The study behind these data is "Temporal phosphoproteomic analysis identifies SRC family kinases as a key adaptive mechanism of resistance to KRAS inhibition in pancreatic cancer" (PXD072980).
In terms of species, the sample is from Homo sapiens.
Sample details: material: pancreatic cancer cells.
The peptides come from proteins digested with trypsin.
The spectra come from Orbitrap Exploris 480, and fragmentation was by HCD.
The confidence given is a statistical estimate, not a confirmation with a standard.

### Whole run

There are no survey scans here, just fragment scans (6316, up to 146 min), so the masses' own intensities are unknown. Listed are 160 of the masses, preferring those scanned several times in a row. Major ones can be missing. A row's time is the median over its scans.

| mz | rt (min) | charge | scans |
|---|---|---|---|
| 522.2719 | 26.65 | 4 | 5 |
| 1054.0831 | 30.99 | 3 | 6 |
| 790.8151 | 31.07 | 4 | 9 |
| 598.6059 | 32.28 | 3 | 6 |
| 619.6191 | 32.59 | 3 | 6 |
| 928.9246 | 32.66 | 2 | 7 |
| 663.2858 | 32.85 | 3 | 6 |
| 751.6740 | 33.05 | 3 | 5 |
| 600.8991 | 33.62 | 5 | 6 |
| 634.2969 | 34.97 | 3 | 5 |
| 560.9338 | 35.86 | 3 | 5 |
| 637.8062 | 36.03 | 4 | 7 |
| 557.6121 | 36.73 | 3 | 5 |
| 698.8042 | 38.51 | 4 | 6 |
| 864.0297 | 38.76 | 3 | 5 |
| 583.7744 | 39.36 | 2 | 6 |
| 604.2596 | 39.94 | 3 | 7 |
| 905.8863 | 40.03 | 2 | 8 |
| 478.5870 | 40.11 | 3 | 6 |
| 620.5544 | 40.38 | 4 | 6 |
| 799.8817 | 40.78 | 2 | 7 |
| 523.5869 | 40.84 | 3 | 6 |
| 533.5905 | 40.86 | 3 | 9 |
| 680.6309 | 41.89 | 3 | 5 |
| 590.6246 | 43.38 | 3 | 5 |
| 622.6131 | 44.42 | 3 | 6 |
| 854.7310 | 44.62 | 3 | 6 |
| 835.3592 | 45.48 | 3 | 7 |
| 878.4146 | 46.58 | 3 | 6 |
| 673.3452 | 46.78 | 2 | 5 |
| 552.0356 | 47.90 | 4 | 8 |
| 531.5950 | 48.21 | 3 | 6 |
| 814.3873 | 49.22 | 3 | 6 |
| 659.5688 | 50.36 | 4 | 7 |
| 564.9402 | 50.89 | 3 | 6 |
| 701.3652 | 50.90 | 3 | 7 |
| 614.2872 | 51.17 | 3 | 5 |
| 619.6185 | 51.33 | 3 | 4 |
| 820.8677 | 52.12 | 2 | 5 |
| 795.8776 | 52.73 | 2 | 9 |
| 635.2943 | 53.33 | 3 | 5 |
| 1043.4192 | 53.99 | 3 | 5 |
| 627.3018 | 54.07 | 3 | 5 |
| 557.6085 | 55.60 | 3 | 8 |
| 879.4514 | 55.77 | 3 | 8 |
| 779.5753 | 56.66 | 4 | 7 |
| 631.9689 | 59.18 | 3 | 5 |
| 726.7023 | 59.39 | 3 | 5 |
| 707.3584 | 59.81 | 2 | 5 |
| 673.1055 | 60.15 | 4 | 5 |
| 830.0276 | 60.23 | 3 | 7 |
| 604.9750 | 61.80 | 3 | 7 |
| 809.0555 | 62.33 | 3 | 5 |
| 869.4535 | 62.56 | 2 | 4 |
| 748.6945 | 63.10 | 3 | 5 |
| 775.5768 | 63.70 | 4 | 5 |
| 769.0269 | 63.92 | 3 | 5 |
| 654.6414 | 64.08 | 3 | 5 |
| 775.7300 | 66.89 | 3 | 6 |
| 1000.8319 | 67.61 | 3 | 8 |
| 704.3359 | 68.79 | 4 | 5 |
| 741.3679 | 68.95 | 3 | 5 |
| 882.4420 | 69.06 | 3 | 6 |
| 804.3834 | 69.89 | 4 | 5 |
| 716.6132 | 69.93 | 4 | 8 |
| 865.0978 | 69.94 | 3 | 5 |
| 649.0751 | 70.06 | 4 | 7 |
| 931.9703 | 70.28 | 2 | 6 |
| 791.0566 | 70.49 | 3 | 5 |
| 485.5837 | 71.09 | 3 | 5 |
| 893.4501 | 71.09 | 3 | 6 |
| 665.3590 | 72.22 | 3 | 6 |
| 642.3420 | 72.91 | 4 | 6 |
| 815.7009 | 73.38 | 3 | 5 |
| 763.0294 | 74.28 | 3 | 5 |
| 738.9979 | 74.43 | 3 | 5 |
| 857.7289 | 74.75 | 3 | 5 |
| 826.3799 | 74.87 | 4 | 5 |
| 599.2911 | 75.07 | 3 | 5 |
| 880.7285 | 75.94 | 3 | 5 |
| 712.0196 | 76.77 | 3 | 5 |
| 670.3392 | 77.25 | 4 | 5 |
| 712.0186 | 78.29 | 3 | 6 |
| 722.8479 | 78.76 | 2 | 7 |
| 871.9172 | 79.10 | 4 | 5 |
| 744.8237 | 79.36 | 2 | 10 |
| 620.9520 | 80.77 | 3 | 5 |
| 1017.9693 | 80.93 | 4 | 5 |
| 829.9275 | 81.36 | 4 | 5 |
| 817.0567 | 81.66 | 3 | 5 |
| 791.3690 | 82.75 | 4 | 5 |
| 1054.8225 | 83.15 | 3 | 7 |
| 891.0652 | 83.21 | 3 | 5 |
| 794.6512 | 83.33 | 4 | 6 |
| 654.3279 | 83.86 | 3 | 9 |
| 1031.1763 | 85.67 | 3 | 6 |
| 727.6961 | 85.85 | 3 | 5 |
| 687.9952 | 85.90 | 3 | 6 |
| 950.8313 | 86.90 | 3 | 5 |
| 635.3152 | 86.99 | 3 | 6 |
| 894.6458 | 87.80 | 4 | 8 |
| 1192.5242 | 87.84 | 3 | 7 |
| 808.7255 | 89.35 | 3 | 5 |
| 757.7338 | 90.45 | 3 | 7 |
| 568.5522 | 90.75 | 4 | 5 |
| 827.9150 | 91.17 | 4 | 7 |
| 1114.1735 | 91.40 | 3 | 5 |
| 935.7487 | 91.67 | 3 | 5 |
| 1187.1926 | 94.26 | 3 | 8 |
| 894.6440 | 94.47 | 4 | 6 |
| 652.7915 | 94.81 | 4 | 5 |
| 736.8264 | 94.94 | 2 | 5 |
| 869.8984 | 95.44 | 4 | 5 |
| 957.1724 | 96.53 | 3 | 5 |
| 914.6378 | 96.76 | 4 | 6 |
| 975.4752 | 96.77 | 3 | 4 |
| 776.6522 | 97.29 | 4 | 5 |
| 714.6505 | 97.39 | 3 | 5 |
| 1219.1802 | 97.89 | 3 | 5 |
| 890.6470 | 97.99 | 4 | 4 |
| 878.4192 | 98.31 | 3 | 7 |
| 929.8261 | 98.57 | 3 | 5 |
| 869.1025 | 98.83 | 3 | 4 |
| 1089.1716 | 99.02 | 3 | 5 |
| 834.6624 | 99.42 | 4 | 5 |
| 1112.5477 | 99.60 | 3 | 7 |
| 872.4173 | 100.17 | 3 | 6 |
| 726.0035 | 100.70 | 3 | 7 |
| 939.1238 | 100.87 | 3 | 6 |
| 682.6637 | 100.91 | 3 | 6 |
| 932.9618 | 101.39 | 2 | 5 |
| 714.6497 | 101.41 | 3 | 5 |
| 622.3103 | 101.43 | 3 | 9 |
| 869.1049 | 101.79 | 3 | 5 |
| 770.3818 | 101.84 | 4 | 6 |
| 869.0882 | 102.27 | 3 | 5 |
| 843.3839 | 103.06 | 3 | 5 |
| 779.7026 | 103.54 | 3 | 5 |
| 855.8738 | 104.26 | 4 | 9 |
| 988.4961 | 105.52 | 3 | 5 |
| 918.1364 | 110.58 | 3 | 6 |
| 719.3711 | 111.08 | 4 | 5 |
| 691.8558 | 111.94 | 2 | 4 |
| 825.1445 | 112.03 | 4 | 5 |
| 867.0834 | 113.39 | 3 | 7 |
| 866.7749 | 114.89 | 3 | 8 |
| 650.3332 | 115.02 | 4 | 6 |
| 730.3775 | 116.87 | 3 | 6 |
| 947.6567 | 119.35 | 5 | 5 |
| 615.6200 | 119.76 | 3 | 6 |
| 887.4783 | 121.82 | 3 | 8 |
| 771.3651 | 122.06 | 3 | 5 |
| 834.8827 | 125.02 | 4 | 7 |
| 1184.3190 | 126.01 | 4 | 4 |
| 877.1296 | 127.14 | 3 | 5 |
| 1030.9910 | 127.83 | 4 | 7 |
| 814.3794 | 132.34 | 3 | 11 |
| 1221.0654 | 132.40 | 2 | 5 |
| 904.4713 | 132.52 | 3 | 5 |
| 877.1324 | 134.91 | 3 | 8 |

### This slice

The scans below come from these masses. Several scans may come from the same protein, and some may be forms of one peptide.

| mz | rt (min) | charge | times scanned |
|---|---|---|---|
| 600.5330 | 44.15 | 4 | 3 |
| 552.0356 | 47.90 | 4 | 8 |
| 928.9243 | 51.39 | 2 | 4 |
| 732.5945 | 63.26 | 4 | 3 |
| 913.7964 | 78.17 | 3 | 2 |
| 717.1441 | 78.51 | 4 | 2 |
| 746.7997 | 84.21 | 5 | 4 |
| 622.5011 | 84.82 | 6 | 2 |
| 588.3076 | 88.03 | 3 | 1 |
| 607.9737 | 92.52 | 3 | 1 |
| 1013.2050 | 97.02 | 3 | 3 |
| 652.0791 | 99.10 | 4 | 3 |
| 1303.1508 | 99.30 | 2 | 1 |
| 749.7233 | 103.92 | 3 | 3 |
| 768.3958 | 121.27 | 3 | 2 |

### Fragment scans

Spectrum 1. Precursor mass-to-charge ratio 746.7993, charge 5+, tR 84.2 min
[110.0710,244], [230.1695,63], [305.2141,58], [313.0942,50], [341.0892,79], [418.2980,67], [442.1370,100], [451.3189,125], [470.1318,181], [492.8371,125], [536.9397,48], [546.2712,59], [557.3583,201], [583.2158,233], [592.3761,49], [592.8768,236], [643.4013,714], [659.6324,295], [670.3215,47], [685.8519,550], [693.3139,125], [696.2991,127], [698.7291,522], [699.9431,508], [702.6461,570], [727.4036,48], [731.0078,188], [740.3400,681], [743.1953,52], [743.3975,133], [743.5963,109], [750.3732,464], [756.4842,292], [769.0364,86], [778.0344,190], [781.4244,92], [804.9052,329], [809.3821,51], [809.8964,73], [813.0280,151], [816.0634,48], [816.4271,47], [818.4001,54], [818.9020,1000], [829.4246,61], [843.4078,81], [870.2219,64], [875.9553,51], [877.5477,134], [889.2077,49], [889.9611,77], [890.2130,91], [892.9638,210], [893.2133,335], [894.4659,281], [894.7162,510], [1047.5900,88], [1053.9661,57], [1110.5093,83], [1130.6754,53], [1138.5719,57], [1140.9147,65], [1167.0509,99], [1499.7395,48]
Leading candidate: (+304.21)-IHGSAAREEDEHPY(+79.97)ELLLTAETK(+304.21)K(+304.21) (confidence 0.99)
Peak assignments: 110.07 [H immonium], 305.21 [tag ion], 313.09 [internal PY(+79.97)-CO], 341.09 [internal PY(+79.97)], 418.30 [b1+], 451.32 [y1+], 470.13 [internal PY(+79.97)E], 492.84 [y3++], 546.27 [b12+++], 557.36 [y4++], 583.22 [internal PY(+79.97)EL], 592.88 [y5++], 643.40 [y6++], 659.63 [b14+++], 685.85 [b10++], 696.30 [internal PY(+79.97)ELL], 698.73 [y12+++], 699.94 [y7++], 702.65 [b15+++], 740.34 [b16+++], 743.20 [precursor-H2O^5], 743.40 [precursor-NH3^5], 743.60 [precursor-NH3^5 isotope], 750.37 [b11++], 756.48 [y8++], 778.03 [b17+++], 809.38 [internal PY(+79.97)ELLL], 809.90 [b12-H2O++], 813.03 [y9++], 818.90 [b12++], 877.55 [y10++], 1047.59 [y12++], 1499.74 [b11+]

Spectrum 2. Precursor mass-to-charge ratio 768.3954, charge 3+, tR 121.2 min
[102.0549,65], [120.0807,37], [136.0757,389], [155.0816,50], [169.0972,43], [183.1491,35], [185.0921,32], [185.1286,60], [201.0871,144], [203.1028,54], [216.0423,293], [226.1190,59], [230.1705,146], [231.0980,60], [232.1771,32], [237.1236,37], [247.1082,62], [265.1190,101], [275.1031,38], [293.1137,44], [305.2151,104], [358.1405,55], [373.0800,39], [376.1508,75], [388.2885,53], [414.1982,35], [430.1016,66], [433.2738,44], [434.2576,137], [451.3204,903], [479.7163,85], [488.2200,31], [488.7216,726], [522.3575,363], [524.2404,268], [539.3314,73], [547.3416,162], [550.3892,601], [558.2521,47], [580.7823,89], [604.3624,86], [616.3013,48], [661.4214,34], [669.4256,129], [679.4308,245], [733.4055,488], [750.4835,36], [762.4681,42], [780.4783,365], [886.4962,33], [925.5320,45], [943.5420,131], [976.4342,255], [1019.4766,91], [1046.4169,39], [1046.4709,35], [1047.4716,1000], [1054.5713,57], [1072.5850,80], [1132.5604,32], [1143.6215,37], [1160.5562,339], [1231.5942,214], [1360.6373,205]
Leading candidate: (+304.21)-ELGEY(+79.97)ALAEYTEVK(+304.21) (confidence 0.99)
Peak assignments: 102.05 [E immonium], 136.08 [Y immonium], 185.13 [internal AL], 201.09 [internal AE], 203.10 [internal TE-CO], 216.04 [Y(ph) immonium], 231.10 [internal TE], 237.12 [internal YT-CO], 247.11 [internal YT-H2O], 265.12 [internal YT], 275.10 [internal EY-H2O], 293.11 [internal EY], 305.22 [tag ion], 373.08 [internal EY(+79.97)], 430.10 [internal GEY(+79.97)], 434.26 [b1+], 451.32 [y1+], 547.34 [b2+], 550.39 [y2+], 604.36 [b3+], 661.42 [y3-H2O+], 679.43 [y3+], 733.41 [b4+], 762.47 [y4-H2O+], 780.48 [y4+], 925.53 [y5-H2O+], 943.54 [y5+], 976.43 [b5+], 1019.48 [a6+], 1047.47 [b6+], 1054.57 [y6-H2O+], 1072.59 [y6+], 1132.56 [a7+], 1143.62 [y7+], 1160.56 [b7+], 1231.59 [b8+], 1360.64 [b9+]

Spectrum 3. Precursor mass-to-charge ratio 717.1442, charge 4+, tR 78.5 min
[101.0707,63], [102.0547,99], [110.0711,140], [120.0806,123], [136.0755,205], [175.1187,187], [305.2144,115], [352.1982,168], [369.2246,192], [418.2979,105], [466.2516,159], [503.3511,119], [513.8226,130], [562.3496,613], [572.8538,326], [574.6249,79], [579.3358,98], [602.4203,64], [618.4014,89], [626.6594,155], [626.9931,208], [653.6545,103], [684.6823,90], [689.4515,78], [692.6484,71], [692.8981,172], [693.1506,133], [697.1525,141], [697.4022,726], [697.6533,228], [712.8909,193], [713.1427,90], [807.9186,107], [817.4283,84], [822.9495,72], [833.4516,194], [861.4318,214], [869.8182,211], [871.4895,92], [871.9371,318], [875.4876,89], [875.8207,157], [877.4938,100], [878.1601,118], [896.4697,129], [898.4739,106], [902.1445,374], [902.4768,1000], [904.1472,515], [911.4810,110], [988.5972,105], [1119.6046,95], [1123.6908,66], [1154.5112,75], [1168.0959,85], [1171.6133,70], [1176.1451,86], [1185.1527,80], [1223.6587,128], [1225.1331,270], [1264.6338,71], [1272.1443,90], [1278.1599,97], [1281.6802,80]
Leading candidate: (+304.21)-IIASLADRPY(+79.97)EEPPQK(+304.21)PPR (confidence 0.99)
Peak assignments: 101.07 [Q immonium], 102.05 [E immonium], 136.08 [Y immonium], 175.12 [y1+], 305.21 [tag ion], 352.20 [y3-NH3+], 369.22 [y3+], 418.30 [b1+], 513.82 [y6++], 562.35 [y7++], 572.85 [b8++], 574.62 [y11+++], 602.42 [b3+], 626.66 [y12+++], 626.99 [y12+++ isotope], 689.45 [b4+], 692.65 [precursor-H3PO4++++], 692.90 [precursor-H3PO4++++ isotope], 693.15 [precursor-H3PO4++++ 2nd isotope], 712.89 [precursor-NH3++++], 713.14 [precursor-NH3++++ isotope], 861.43 [y11++], 871.94 [b12++], 988.60 [b7+], 1123.69 [y7+], 1168.10 [y17++]

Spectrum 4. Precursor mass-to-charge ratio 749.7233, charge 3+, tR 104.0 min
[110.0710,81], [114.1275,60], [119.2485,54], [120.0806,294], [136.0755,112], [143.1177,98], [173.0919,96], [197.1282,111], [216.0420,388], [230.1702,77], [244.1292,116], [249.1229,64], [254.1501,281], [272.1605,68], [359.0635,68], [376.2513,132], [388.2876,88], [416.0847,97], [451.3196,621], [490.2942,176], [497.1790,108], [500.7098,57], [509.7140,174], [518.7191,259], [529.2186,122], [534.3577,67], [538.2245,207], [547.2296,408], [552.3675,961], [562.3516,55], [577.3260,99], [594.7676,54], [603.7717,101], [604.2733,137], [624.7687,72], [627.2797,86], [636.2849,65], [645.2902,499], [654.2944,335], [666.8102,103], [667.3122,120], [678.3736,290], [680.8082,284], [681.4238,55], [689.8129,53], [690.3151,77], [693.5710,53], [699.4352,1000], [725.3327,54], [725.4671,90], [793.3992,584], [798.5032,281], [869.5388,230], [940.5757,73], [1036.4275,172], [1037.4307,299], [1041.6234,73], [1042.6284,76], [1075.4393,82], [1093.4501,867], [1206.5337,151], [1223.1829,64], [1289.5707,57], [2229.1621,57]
Leading candidate: (+304.21)-ANSTDY(+79.97)GLTAAVFTK(+304.21) (confidence 0.99)
Peak assignments: 120.08 [F immonium], 136.08 [Y immonium], 173.09 [internal TA], 216.04 [Y(ph) immonium], 244.13 [internal TAA], 249.12 [internal FT], 254.15 [internal GLT-H2O], 272.16 [internal GLT], 359.06 [internal DY(+79.97)], 376.25 [b1+], 416.08 [internal DY(+79.97)G], 451.32 [y1+], 490.29 [b2+], 534.36 [y2-H2O+], 552.37 [y2+], 577.33 [b3+], 678.37 [b4+], 681.42 [y3-H2O+], 699.44 [y3+], 793.40 [b5+], 798.50 [y4+], 869.54 [y5+], 940.58 [y6+], 1036.43 [b6+], 1041.62 [y7+], 1042.63 [y7+ isotope], 1075.44 [b7-H2O+], 1093.45 [b7+], 1206.53 [b8+], 1289.57 [b9-H2O+]

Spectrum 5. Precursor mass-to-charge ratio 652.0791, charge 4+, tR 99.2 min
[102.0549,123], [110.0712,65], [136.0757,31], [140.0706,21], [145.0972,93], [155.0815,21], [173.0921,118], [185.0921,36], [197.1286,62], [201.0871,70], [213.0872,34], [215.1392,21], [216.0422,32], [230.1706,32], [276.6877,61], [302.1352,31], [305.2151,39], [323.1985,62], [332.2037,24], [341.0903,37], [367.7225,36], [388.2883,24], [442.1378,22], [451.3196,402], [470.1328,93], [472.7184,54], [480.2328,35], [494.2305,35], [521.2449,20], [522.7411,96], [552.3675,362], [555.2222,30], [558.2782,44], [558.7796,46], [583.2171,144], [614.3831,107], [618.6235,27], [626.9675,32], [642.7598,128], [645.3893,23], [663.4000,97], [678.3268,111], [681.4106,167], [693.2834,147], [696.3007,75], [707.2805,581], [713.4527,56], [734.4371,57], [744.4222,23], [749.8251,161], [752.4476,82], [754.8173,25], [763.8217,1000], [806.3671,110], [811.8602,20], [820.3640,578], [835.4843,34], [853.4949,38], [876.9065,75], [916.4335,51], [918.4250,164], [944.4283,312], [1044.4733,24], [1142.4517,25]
Leading candidate: (+304.21)-EEDEHPY(+79.97)ELLLTAETK(+304.21) (confidence 0.99)
Peak assignments: 102.05 [E immonium], 110.07 [H immonium], 136.08 [Y immonium], 145.10 [internal TA-CO], 155.08 [internal TA-H2O], 173.09 [internal TA], 197.13 [internal LT-H2O], 201.09 [internal AE], 215.14 [internal LT], 216.04 [Y(ph) immonium], 276.69 [y2++], 302.14 [internal TAE], 305.22 [tag ion], 332.20 [y3-H2O++], 341.09 [internal PY(+79.97)], 367.72 [y4-H2O++], 451.32 [y1+], 470.13 [internal PY(+79.97)E], 472.72 [b5++], 521.24 [b6++], 552.37 [y2+], 583.22 [internal PY(+79.97)EL], 642.76 [b7++], 663.40 [y3-H2O+], 678.33 [b3+], 681.41 [y3+], 696.30 [internal PY(+79.97)ELL], 707.28 [b8++], 734.44 [y4-H2O+], 752.45 [y4+], 754.82 [b9-H2O++], 763.82 [b9++], 820.36 [b10++], 835.48 [y5-H2O+], 853.49 [y5+], 876.91 [b11++], 916.43 [a5+], 918.43 [b12-H2O++], 944.43 [b5+]

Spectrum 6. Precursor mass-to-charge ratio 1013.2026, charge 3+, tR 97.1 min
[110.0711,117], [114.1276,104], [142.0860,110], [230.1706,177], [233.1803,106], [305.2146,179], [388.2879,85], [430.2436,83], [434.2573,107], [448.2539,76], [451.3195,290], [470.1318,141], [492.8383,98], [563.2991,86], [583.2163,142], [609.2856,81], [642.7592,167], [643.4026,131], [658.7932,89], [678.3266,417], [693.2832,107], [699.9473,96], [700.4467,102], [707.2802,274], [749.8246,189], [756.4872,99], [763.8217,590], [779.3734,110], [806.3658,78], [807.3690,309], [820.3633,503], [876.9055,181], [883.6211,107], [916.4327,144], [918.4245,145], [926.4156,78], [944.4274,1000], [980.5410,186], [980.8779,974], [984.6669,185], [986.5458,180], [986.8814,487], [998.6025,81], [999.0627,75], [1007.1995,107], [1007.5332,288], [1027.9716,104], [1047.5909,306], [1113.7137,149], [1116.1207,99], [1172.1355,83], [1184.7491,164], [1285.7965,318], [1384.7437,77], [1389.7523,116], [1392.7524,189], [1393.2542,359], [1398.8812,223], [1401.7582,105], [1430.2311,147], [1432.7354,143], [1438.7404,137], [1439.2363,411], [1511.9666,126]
Compared with scan 5, the neutral mass is about 432.30 Da heavier. The peaks in common include that scan's b3+, b5+, b7++, b8++, b9++, b10++, b11++ and y1+. Shifted by that mass, divided by the ion's charge: scan 5's y2+ to 984.67 (y3+ here), y2++ to 492.84 (y3++ here), y3+ to 1113.71 (y4+ here), y4+ to 1184.75 (y5+ here), y5+ to 1285.80 (y6+ here).
Leading candidate: (+304.21)-EEDEHPY(+79.97)ELLLTAETK(+304.21)K(+304.21) (confidence 0.99)
Peak assignments: 110.07 [H immonium], 305.21 [tag ion], 434.26 [b1+], 451.32 [y1+], 470.13 [internal PY(+79.97)E], 492.84 [y3++], 563.30 [b2+], 583.22 [internal PY(+79.97)EL], 642.76 [b7++], 643.40 [y6++], 678.33 [b3+], 699.95 [y7++], 700.45 [y7++ isotope], 707.28 [b8++], 756.49 [y8++], 763.82 [b9++], 779.37 [a4+], 807.37 [b4+], 820.36 [b10++], 876.91 [b11++], 883.62 [y2+], 916.43 [a5+], 918.42 [b12-H2O++], 926.42 [b5-H2O+], 944.43 [b5+], 980.54 [precursor-H3PO4+++], 984.67 [y3+], 999.06 [y11++], 1007.20 [precursor-H2O+++], 1007.53 [precursor-NH3+++], 1047.59 [y12++], 1113.71 [y4+], 1116.12 [y13++], 1172.14 [y14-NH3++], 1184.75 [y5+], 1285.80 [y6+], 1398.88 [y7+], 1511.97 [y8+]

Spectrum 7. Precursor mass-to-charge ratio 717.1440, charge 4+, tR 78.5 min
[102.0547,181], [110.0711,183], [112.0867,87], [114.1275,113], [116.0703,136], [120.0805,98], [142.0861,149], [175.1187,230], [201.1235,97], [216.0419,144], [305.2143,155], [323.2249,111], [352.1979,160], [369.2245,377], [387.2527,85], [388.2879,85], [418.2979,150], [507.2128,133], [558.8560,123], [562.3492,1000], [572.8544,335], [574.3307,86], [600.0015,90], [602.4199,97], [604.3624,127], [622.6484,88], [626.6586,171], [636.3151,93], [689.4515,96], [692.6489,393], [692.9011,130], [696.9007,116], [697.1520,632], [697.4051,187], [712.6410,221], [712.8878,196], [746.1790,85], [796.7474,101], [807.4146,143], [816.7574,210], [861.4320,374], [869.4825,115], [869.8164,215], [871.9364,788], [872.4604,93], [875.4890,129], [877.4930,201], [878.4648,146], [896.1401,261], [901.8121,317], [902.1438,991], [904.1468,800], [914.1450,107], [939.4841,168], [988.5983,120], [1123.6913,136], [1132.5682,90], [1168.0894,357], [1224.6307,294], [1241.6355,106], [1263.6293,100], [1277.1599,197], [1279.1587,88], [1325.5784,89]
The same precursor as scan 3 and at about the same time. Shared peaks include that scan's b12++, y1+, y3+, y7+, y7++, y11++, y12+++ and y17++.
Leading candidate: (+304.21)-IIASLADRPY(+79.97)EEPPQK(+304.21)PPR (confidence 0.99)
Peak assignments: 102.05 [E immonium], 112.09 [R-NH3 immonium], 175.12 [y1+], 201.12 [internal SL], 216.04 [Y(ph) immonium], 305.21 [tag ion], 352.20 [y3-NH3+], 369.22 [y3+], 418.30 [b1+], 562.35 [y7++], 572.85 [b8++], 602.42 [b3+], 626.66 [y12+++], 689.45 [b4+], 692.65 [precursor-H3PO4++++], 692.90 [precursor-H3PO4++++ isotope], 712.64 [precursor-H2O++++], 712.89 [precursor-NH3++++], 807.41 [b11++], 816.76 [y18+++], 861.43 [y11++], 871.94 [b12++], 939.48 [y12++], 988.60 [b7+], 1123.69 [y7+], 1132.57 [y16++], 1168.09 [y17++], 1224.63 [y18++]

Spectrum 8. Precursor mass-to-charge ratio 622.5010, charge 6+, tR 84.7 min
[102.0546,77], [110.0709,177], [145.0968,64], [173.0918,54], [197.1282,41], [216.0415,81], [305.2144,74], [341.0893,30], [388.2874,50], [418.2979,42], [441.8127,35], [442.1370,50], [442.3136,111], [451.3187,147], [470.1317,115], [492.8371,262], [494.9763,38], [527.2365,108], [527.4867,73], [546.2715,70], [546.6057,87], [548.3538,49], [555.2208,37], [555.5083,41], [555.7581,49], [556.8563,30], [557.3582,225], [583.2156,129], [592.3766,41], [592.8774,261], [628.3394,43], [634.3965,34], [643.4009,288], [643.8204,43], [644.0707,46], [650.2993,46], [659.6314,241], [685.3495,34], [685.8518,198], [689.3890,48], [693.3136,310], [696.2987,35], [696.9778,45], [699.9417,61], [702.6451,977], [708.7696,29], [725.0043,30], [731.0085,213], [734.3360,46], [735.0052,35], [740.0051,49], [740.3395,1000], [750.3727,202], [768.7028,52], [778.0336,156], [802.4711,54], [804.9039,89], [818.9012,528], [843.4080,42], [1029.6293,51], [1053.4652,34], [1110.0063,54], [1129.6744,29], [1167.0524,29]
Same neutral mass as scan 1, at another charge and at about the same time. The peaks in common include that scan's b16+++, b17+++, y1+, y3++, y4++, y5++, y6++ and y7++.
Leading candidate: (+304.21)-IHGSAAREEDEHPY(+79.97)ELLLTAETK(+304.21)K(+304.21) (confidence 0.99)
Peak assignments: 102.05 [E immonium], 110.07 [H immonium], 145.10 [internal TA-CO], 173.09 [internal TA], 216.04 [Y(ph) immonium], 305.21 [tag ion], 341.09 [internal PY(+79.97)], 418.30 [b1+], 442.31 [y2++], 451.32 [y1+], 470.13 [internal PY(+79.97)E], 492.84 [y3++], 546.27 [b12+++], 546.61 [b12+++ isotope], 548.35 [y4-H2O++], 557.36 [y4++], 583.22 [internal PY(+79.97)EL], 592.88 [y5++], 628.34 [b9++], 634.40 [y6-H2O++], 643.40 [y6++], 659.63 [b14+++], 685.85 [b10++], 696.30 [internal PY(+79.97)ELL], 699.94 [y7++], 702.65 [b15+++], 740.34 [b16+++], 750.37 [b11++], 778.03 [b17+++], 818.90 [b12++], 1053.47 [b15++], 1110.01 [b16++]

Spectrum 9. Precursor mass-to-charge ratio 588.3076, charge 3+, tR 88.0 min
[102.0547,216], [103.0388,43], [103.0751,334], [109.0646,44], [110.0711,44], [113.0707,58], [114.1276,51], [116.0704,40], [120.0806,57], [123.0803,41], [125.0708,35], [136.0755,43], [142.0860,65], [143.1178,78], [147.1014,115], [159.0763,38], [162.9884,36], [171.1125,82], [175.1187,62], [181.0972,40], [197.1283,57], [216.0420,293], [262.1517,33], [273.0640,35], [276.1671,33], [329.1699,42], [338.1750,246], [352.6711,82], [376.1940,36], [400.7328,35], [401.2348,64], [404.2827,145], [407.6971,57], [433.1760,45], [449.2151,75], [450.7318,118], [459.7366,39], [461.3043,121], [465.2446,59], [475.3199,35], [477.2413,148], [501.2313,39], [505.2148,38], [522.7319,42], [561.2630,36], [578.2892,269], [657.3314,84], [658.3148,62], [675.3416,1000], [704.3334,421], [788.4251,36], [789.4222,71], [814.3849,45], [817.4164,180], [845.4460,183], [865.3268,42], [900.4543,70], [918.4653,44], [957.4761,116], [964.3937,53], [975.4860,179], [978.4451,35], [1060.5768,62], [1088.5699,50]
Leading candidate: (+304.21)-VGY(+79.97)LTGLPTTNSR (confidence 0.99)
Peak assignments: 136.08 [Y immonium], 143.12 [internal GL-CO], 159.08 [internal TG], 171.11 [internal GL], 175.12 [y1+], 216.04 [Y(ph) immonium], 262.15 [y2+], 329.17 [y6-H2O++], 338.18 [y6++], 376.19 [y3+], 404.28 [b1+], 461.30 [b2+], 477.24 [y4+], 501.23 [internal PTTNS], 561.26 [y5-NH3+], 578.29 [y5+], 657.33 [y6-H2O+], 658.31 [y6-NH3+], 675.34 [y6+], 704.33 [b3+], 788.43 [y7+], 789.42 [a4+], 817.42 [b4+], 845.45 [y8+], 900.45 [b5-H2O+], 918.47 [b5+], 957.48 [b6-H2O+], 975.49 [b6+], 1060.58 [a7+], 1088.57 [b7+]

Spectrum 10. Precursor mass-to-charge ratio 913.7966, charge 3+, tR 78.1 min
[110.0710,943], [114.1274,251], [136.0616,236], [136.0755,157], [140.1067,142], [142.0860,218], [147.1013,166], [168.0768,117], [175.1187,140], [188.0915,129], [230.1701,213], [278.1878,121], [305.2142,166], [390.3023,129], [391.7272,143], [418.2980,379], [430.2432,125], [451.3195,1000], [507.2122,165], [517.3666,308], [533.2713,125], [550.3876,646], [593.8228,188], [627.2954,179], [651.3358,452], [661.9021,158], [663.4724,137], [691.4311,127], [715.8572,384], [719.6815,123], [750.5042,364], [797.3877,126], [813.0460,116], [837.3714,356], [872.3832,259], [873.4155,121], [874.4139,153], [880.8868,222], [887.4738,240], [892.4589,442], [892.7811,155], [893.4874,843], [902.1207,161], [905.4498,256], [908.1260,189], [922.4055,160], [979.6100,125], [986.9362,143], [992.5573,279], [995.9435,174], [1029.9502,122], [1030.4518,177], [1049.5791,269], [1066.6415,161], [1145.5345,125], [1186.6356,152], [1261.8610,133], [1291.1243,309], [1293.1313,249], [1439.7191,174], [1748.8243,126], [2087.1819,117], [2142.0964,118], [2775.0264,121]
Leading candidate: (+304.21)-IVSSSDVGHDEY(+79.97)STQSLVK(+304.21) (confidence 0.99)
Peak assignments: 110.07 [H immonium], 136.08 [Y immonium], 305.21 [tag ion], 390.30 [a1+], 418.30 [b1+], 451.32 [y1+], 517.37 [b2+], 550.39 [y2+], 593.82 [b9++], 651.34 [b10++], 663.47 [y3+], 691.43 [b4+], 715.86 [b11++], 750.50 [y4+], 837.37 [b12++], 874.41 [y12++], 880.89 [b13++], 893.49 [b6+], 908.13 [precursor-NH3+++], 922.41 [b14-H2O++], 979.61 [y6+], 986.94 [b15-NH3++], 992.56 [b7+], 1029.95 [b16-H2O++], 1030.45 [b16-NH3++], 1049.58 [b8+], 1066.64 [y7+], 1186.64 [b9+]

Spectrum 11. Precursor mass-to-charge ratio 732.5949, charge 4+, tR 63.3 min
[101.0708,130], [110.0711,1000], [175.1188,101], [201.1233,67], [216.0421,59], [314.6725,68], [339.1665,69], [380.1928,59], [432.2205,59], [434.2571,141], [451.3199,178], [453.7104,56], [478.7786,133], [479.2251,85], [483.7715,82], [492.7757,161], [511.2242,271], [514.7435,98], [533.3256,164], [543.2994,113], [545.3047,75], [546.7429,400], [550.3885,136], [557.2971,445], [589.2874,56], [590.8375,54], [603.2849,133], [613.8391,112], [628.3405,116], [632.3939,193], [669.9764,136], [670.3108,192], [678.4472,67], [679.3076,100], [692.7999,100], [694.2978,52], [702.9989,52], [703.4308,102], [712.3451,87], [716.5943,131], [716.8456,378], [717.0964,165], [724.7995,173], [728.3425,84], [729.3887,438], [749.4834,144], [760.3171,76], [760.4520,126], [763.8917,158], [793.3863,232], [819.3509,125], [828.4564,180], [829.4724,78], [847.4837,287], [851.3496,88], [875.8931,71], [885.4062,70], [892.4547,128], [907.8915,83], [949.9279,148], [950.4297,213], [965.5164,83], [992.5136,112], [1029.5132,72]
Leading candidate: (+304.21)-EVVAGSHELGQDY(+79.97)EHVTM(+15.99)LQER (confidence 0.99)
Peak assignments: 101.07 [Q immonium], 110.07 [H immonium], 175.12 [y1+], 201.12 [internal VT], 216.04 [Y(ph) immonium], 380.19 [internal HEL], 432.22 [y3+], 434.26 [b1+], 483.77 [b7-H2O++], 492.78 [b7++], 533.33 [b2+], 545.30 [y4+], 557.30 [b8++], 613.84 [b9++], 628.34 [y5-CH4SO+], 632.39 [b3+], 679.31 [b15+++], 694.30 [y16+++], 703.43 [b4+], 716.59 [precursor-CH4SO++++], 716.85 [precursor-CH4SO++++ isotope], 717.10 [precursor-CH4SO++++ 2nd isotope], 728.34 [precursor-NH3++++], 729.39 [y6-CH4SO+], 760.45 [b5+], 763.89 [b12++], 793.39 [y6+], 819.35 [y13-CH4SO++], 828.46 [y7-CH4SO+], 829.47 [b6-H2O+], 847.48 [b6+], 851.35 [y13++], 875.89 [y14-CH4SO++], 885.41 [b13++], 892.45 [y7+], 907.89 [y14++], 949.93 [b14++], 950.43 [b14++ isotope], 965.52 [y8-CH4SO+], 1029.51 [y8+]

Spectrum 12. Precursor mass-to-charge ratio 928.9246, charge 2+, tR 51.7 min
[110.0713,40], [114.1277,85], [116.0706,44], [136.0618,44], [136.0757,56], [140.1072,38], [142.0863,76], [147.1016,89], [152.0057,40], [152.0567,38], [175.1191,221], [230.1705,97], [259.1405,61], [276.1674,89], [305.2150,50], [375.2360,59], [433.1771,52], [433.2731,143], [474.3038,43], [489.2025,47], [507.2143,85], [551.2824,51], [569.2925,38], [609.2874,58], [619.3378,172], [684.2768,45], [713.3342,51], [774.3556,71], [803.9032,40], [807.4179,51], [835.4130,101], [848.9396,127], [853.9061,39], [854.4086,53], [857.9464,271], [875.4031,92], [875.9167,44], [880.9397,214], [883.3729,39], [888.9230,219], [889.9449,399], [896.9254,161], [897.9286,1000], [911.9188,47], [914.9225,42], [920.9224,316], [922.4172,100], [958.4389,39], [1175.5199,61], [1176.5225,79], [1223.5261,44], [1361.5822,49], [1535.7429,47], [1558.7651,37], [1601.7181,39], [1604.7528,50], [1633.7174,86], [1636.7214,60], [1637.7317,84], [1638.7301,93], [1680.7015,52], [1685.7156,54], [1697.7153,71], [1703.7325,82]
Leading candidate: (+304.21)-QADSEM(+15.99)TGY(+79.97)VVTR (confidence 0.99)
Peak assignments: 136.08 [Y immonium], 175.12 [y1+], 259.14 [y2-NH3+], 276.17 [y2+], 305.22 [tag ion], 375.24 [y3+], 433.27 [b1+], 474.30 [y4+], 619.34 [b3+], 774.36 [y6+], 807.42 [a5+], 835.41 [b5+], 875.40 [y7+], 896.93 [precursor-CH4SO++], 958.44 [y8-CH4SO+]

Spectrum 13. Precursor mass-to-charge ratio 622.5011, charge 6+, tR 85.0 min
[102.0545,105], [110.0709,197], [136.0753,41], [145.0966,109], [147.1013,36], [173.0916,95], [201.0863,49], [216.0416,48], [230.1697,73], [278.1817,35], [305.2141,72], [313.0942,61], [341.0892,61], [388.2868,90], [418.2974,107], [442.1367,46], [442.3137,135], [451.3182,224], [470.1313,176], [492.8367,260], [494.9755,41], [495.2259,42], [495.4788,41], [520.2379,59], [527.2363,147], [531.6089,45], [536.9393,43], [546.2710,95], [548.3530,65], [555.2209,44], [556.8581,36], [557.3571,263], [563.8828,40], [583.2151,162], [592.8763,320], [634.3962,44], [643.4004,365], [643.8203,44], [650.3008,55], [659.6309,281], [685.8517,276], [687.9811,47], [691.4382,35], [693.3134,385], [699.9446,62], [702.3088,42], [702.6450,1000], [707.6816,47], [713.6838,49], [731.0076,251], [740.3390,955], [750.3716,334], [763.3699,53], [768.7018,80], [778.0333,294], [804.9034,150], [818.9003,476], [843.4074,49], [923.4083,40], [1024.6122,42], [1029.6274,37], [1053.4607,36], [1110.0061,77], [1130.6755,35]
The same precursor as scan 8 and at about the same time. The peaks in common include that scan's b17+++, y1+, y2++, y3++, y4++, y5++, y6++ and y7++.
Leading candidate: (+304.21)-IHGSAAREEDEHPY(+79.97)ELLLTAETK(+304.21)K(+304.21) (confidence 0.99)
Peak assignments: 102.05 [E immonium], 110.07 [H immonium], 136.08 [Y immonium], 145.10 [internal TA-CO], 173.09 [internal TA], 201.09 [internal AE], 216.04 [Y(ph) immonium], 278.18 [b2++], 305.21 [tag ion], 313.09 [internal PY(+79.97)-CO], 341.09 [internal PY(+79.97)], 418.30 [b1+], 442.31 [y2++], 451.32 [y1+], 470.13 [internal PY(+79.97)E], 492.84 [y3++], 546.27 [b12+++], 548.35 [y4-H2O++], 557.36 [y4++], 583.22 [internal PY(+79.97)EL], 592.88 [y5++], 634.40 [y6-H2O++], 643.40 [y6++], 659.63 [b14+++], 685.85 [b10++], 699.94 [y7++], 702.65 [b15+++], 740.34 [b16+++], 750.37 [b11++], 778.03 [b17+++], 818.90 [b12++], 1053.46 [b15++], 1110.01 [b16++]

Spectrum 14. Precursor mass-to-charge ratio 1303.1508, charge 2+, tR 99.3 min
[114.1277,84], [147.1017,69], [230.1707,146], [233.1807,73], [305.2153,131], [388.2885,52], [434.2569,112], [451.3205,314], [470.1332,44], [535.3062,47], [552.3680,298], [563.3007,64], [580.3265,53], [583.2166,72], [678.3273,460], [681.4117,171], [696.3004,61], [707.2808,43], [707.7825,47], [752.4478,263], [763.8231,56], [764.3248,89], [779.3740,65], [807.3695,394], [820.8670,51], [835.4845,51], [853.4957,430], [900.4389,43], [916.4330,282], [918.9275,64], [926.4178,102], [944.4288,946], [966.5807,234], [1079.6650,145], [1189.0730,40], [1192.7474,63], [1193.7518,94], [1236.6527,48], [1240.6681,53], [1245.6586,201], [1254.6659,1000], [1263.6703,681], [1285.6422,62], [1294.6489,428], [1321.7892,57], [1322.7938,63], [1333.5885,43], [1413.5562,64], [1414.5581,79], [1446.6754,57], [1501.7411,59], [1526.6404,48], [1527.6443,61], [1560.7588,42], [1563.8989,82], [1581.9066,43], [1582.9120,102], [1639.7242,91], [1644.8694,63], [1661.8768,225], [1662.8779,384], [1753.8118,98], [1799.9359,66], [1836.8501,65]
Same neutral mass as scan 5, in a different charge state and at about the same time. The peaks in common include scan 5's b5+, b8++, b9++, y1+, y2+, y3+, y4+ and y5+.
Leading candidate: (+304.21)-EEDEHPY(+79.97)ELLLTAETK(+304.21) (confidence 0.99)
Peak assignments: 305.22 [tag ion], 434.26 [b1+], 451.32 [y1+], 470.13 [internal PY(+79.97)E], 535.31 [a2+], 552.37 [y2+], 563.30 [b2+], 583.22 [internal PY(+79.97)EL], 678.33 [b3+], 681.41 [y3+], 696.30 [internal PY(+79.97)ELL], 707.28 [b8++], 707.78 [b8++ isotope], 752.45 [y4+], 763.82 [b9++], 764.32 [b9++ isotope], 779.37 [a4+], 807.37 [b4+], 835.48 [y5-H2O+], 853.50 [y5+], 916.43 [a5+], 926.42 [b5-H2O+], 944.43 [b5+], 966.58 [y6+], 1079.67 [y7+], 1192.75 [y8+], 1294.65 [precursor-NH3++], 1321.79 [y9+], 1322.79 [y9+ isotope], 1413.56 [b8+], 1414.56 [b8+ isotope], 1526.64 [b9+], 1527.64 [b9+ isotope], 1639.72 [b10+], 1661.88 [y11+], 1662.88 [y11+ isotope]

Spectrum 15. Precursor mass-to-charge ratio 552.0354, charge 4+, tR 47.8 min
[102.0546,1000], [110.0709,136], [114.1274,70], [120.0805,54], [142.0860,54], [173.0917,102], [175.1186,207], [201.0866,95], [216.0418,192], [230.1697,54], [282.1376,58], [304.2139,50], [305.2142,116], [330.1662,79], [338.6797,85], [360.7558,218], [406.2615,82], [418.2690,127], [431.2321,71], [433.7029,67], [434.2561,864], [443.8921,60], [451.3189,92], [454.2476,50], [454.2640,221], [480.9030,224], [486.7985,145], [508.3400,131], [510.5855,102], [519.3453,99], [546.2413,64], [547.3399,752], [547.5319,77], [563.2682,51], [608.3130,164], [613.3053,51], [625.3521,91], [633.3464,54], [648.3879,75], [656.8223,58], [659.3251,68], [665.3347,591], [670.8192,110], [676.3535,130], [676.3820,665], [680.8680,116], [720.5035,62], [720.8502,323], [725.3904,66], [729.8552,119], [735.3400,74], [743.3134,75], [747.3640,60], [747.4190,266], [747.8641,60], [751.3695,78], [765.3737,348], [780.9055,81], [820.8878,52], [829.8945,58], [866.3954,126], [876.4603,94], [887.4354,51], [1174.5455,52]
Leading candidate: (+304.21)-ELEAENY(+79.97)HDIK(+304.21)R (confidence 0.99)
Peak assignments: 102.05 [E immonium], 110.07 [H immonium], 173.09 [internal EA-CO], 175.12 [y1+], 201.09 [internal EA], 216.04 [Y(ph) immonium], 304.21 [y2++], 305.21 [tag ion], 360.76 [y3++], 406.26 [a1+], 418.27 [y4++], 434.26 [b1+], 443.89 [y7+++], 486.80 [y5++], 510.59 [y9+++], 519.35 [a2+], 547.34 [b2+], 547.53 [precursor-H2O++++], 608.31 [y6++], 648.39 [a3+], 656.82 [y7-NH3++], 665.33 [y7++], 676.38 [b3+], 720.50 [y3+], 720.85 [y8-H2O++], 729.86 [y8++], 743.31 [b9++], 747.42 [b4+], 765.37 [y9++], 820.89 [y10-H2O++], 829.89 [y10++], 876.46 [b5+]

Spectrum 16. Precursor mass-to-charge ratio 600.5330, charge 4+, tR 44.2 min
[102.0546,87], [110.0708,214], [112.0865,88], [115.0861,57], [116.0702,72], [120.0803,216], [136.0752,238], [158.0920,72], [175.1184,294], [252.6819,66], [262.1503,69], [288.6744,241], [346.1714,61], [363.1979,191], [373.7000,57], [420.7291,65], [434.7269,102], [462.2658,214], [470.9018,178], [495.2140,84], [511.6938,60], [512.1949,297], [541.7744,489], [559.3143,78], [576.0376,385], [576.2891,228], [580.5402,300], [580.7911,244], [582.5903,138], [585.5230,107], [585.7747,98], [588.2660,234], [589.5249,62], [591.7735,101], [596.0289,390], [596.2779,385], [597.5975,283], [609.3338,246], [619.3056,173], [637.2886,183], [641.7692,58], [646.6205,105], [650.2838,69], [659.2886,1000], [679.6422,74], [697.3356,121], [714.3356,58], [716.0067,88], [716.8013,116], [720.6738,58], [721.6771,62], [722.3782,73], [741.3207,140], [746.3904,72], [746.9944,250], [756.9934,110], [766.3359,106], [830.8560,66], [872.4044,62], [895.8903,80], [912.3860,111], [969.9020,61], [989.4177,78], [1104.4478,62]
Leading candidate: (+304.21)-RDYEVDGRDY(+79.97)HFVTSR (confidence 0.99)
Peak assignments: 102.05 [E immonium], 110.07 [H immonium], 112.09 [R-NH3 immonium], 120.08 [F immonium], 136.08 [Y immonium], 158.09 [y1-NH3+], 175.12 [y1+], 262.15 [y2+], 288.67 [b2++], 346.17 [y3-NH3+], 363.20 [y3+], 373.70 [y6++], 434.73 [b4++], 462.27 [y4+], 470.90 [b9+++], 495.21 [y7++], 541.77 [b6++], 559.31 [b2-NH3+], 576.04 [precursor-H3PO4++++], 576.29 [precursor-H3PO4++++ isotope], 596.03 [precursor-H2O++++], 596.28 [precursor-NH3++++], 597.60 [b11+++], 609.33 [y5+], 646.62 [b12+++], 650.28 [y10-H2O++], 659.29 [y10++], 679.64 [b13+++], 697.34 [b9-NH3++], 716.80 [y11++], 722.38 [b3-NH3+], 746.39 [y6+], 766.34 [y12++], 830.86 [y13++], 895.89 [b11++], 912.39 [y14++], 969.90 [y15++], 989.42 [y7+], 1104.45 [y8+]

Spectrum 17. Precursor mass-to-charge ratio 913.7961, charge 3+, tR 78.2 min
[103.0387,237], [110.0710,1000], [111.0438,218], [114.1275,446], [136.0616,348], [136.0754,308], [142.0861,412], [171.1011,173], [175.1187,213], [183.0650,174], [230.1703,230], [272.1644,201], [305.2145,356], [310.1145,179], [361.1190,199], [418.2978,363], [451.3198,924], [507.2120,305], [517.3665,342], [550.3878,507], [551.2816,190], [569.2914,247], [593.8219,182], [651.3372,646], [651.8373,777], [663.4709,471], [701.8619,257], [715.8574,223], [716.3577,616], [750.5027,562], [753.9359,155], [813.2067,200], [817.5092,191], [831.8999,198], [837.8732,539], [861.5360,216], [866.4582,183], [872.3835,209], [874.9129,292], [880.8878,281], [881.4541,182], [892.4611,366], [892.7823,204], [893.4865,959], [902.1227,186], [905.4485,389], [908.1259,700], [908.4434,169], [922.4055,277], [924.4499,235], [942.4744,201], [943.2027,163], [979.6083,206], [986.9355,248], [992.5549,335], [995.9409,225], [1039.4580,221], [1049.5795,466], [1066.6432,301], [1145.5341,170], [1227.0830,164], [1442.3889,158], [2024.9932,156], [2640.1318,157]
Same precursor as scan 10 and at about the same time. Recurring here: that scan's b11++, b13++, y1+, y2+, y3+, y4+, y6+ and y7+.
Leading candidate: (+304.21)-IVSSSDVGHDEY(+79.97)STQSLVK(+304.21) (confidence 0.98)
Peak assignments: 110.07 [H immonium], 136.08 [Y immonium], 305.21 [tag ion], 310.11 [internal GHD], 418.30 [b1+], 451.32 [y1+], 517.37 [b2+], 550.39 [y2+], 593.82 [b9++], 651.34 [b10++], 651.84 [b10++ isotope], 663.47 [y3+], 715.86 [b11++], 750.50 [y4+], 861.54 [y5-NH3+], 880.89 [b13++], 893.49 [b6+], 908.13 [precursor-NH3+++], 922.41 [b14-H2O++], 979.61 [y6+], 986.94 [b15-NH3++], 992.55 [b7+], 1049.58 [b8+], 1066.64 [y7+]

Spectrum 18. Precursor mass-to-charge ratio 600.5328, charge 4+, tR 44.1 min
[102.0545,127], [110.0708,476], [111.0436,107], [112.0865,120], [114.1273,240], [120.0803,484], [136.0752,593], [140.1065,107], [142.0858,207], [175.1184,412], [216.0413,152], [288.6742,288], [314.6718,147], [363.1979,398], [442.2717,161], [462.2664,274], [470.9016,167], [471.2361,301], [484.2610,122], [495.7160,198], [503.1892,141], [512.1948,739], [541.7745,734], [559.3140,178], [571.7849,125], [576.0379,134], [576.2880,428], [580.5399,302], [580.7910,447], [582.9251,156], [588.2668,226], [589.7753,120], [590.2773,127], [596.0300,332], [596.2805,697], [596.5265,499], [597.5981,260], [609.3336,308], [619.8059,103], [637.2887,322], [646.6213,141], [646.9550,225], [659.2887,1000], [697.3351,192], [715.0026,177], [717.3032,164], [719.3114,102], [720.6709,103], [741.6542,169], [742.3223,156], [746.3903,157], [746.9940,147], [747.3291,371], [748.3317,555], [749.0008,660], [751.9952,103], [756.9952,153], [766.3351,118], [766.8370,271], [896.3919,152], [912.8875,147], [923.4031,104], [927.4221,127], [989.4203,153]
Same precursor as scan 16 and at about the same time. Shared peaks include that scan's y1+, y3+, y4+, y5+, y6+, y7+, y10++ and y12++.
Leading candidate: (+304.21)-RDYEVDGRDY(+79.97)HFVTSR (confidence 0.99)
Peak assignments: 102.05 [E immonium], 110.07 [H immonium], 112.09 [R-NH3 immonium], 120.08 [F immonium], 136.08 [Y immonium], 175.12 [y1+], 216.04 [Y(ph) immonium], 288.67 [b2++], 363.20 [y3+], 462.27 [y4+], 470.90 [b9+++], 484.26 [b5++], 541.77 [b6++], 559.31 [b2-NH3+], 576.04 [precursor-H3PO4++++], 596.03 [precursor-H2O++++], 596.28 [precursor-NH3++++], 596.53 [precursor-NH3++++ isotope], 597.60 [b11+++], 609.33 [y5+], 646.62 [b12+++], 646.96 [b12+++ isotope], 659.29 [y10++], 697.34 [b9-NH3++], 746.39 [y6+], 766.34 [y12++], 989.42 [y7+]

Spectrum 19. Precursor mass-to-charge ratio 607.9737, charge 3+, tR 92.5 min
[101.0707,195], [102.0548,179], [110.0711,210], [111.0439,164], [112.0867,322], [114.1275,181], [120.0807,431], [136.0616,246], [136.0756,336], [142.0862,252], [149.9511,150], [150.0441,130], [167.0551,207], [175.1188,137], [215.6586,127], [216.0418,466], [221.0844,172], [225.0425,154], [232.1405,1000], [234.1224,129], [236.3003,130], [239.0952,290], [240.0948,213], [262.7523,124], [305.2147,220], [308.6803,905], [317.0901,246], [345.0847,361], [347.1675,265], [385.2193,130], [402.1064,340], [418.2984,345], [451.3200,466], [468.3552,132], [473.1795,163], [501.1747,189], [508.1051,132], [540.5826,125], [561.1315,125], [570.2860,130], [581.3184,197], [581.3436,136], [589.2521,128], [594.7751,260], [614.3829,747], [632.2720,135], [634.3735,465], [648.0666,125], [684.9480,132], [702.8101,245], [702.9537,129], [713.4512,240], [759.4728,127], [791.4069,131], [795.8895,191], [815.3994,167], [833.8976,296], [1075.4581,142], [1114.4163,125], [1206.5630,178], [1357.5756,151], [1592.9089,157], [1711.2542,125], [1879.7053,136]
Leading candidate: (+304.21)-ITDLY(+79.97)TDLRDGR (confidence 0.99)
Peak assignments: 112.09 [R-NH3 immonium], 136.08 [Y immonium], 175.12 [y1+], 216.04 [Y(ph) immonium], 232.14 [y2+], 305.21 [tag ion], 308.68 [y5++], 347.17 [y3+], 385.22 [internal DLR], 418.30 [b1+], 594.78 [y9++], 634.37 [b3+], 702.81 [y11++], 795.89 [b10++], 815.40 [y7-NH3+], 1075.46 [y8+], 1206.56 [b7+]

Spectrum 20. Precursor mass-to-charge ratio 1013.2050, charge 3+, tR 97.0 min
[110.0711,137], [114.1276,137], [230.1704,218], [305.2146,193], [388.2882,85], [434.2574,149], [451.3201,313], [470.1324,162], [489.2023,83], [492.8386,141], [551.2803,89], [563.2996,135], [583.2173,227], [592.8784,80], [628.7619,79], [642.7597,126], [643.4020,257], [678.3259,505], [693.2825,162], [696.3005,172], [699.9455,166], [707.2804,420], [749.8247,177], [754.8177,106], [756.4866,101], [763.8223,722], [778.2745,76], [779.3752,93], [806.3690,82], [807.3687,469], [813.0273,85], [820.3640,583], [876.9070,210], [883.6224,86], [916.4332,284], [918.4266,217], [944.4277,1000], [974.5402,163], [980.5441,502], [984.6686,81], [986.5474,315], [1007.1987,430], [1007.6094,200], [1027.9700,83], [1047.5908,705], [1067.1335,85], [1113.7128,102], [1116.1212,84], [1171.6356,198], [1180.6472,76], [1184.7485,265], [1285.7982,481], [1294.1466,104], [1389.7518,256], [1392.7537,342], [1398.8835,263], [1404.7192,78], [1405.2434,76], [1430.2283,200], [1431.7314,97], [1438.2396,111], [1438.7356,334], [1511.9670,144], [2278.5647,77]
Same precursor as scan 6 and at about the same time. Shared peaks include that scan's y6+, y6++, y7+, y7++, y8+, y8++, y12++ and y13++.
Leading candidate: (+304.21)-EEDEHPY(+79.97)ELLLTAETK(+304.21)K(+304.21) (confidence 0.99)
Peak assignments: 110.07 [H immonium], 305.21 [tag ion], 434.26 [b1+], 451.32 [y1+], 470.13 [internal PY(+79.97)E], 492.84 [y3++], 563.30 [b2+], 583.22 [internal PY(+79.97)EL], 592.88 [y5++], 642.76 [b7++], 643.40 [y6++], 678.33 [b3+], 696.30 [internal PY(+79.97)ELL], 699.95 [y7++], 707.28 [b8++], 754.82 [b9-H2O++], 756.49 [y8++], 763.82 [b9++], 779.38 [a4+], 807.37 [b4+], 813.03 [y9++], 820.36 [b10++], 876.91 [b11++], 883.62 [y2+], 916.43 [a5+], 918.43 [b12-H2O++], 944.43 [b5+], 980.54 [precursor-H3PO4+++], 984.67 [y3+], 1007.20 [precursor-H2O+++], 1047.59 [y12++], 1113.71 [y4+], 1116.12 [y13++], 1171.64 [y14-H2O++], 1180.65 [y14++], 1184.75 [y5+], 1285.80 [y6+], 1294.15 [b16++], 1398.88 [y7+], 1511.97 [y8+]

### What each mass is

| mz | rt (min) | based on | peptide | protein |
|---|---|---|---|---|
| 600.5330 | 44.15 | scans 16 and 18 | (+304.21)-RDYEVDGRDY(+79.97)HFVTSR | DLG1 |
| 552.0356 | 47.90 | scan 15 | (+304.21)-ELEAENY(+79.97)HDIK(+304.21)R | SPTBN1 |
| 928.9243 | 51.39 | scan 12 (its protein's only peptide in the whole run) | (+304.21)-QADSEM(+15.99)TGY(+79.97)VVTR | MAPK12 (rests on one peptide) |
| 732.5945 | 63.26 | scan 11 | (+304.21)-EVVAGSHELGQDY(+79.97)EHVTM(+15.99)LQER | SPTBN1 |
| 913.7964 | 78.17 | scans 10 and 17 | (+304.21)-IVSSSDVGHDEY(+79.97)STQSLVK(+304.21) | SPTBN1 |
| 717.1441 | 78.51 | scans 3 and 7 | (+304.21)-IIASLADRPY(+79.97)EEPPQK(+304.21)PPR | ANKS1A |
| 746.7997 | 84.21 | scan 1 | (+304.21)-IHGSAAREEDEHPY(+79.97)ELLLTAETK(+304.21)K(+304.21) | ANKS1A |
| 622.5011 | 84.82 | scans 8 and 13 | (+304.21)-IHGSAAREEDEHPY(+79.97)ELLLTAETK(+304.21)K(+304.21) | ANKS1A |
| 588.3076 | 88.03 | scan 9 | (+304.21)-VGY(+79.97)LTGLPTTNSR | ANKS1A |
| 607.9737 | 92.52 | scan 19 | (+304.21)-ITDLY(+79.97)TDLRDGR | SPTBN1 |
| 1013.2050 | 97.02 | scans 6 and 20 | (+304.21)-EEDEHPY(+79.97)ELLLTAETK(+304.21)K(+304.21) | ANKS1A |
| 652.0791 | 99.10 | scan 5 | (+304.21)-EEDEHPY(+79.97)ELLLTAETK(+304.21) | ANKS1A |
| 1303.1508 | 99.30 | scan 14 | (+304.21)-EEDEHPY(+79.97)ELLLTAETK(+304.21) | ANKS1A |
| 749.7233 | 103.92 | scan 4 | (+304.21)-ANSTDY(+79.97)GLTAAVFTK(+304.21) | ALDH1A3 |
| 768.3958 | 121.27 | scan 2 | (+304.21)-ELGEY(+79.97)ALAEYTEVK(+304.21) | ALDH1A3 |

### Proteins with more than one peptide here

- Scans 1, 3, 5, 6, 7, 8, 9, 13, 14 and 20: 5 peptides of Ankyrin repeat and SAM domain-containing protein 1A (ANKS1A, Q92625). These scans cover residues 442-465, 566-578 and 825-843 of its 1134 residues.
- Scans 2 and 4: 2 peptides of Retinaldehyde dehydrogenase 3 (ALDH1A3, P47895). These scans cover residues 432-446 and 488-501 of its 512 residues.
- Scans 10, 11, 15, 17 and 19: 4 peptides of Spectrin beta chain, non-erythrocytic 1 (SPTBN1, Q01082). These scans cover residues 75-86, 487-498, 766-784 and 1718-1739 of its 2364 residues.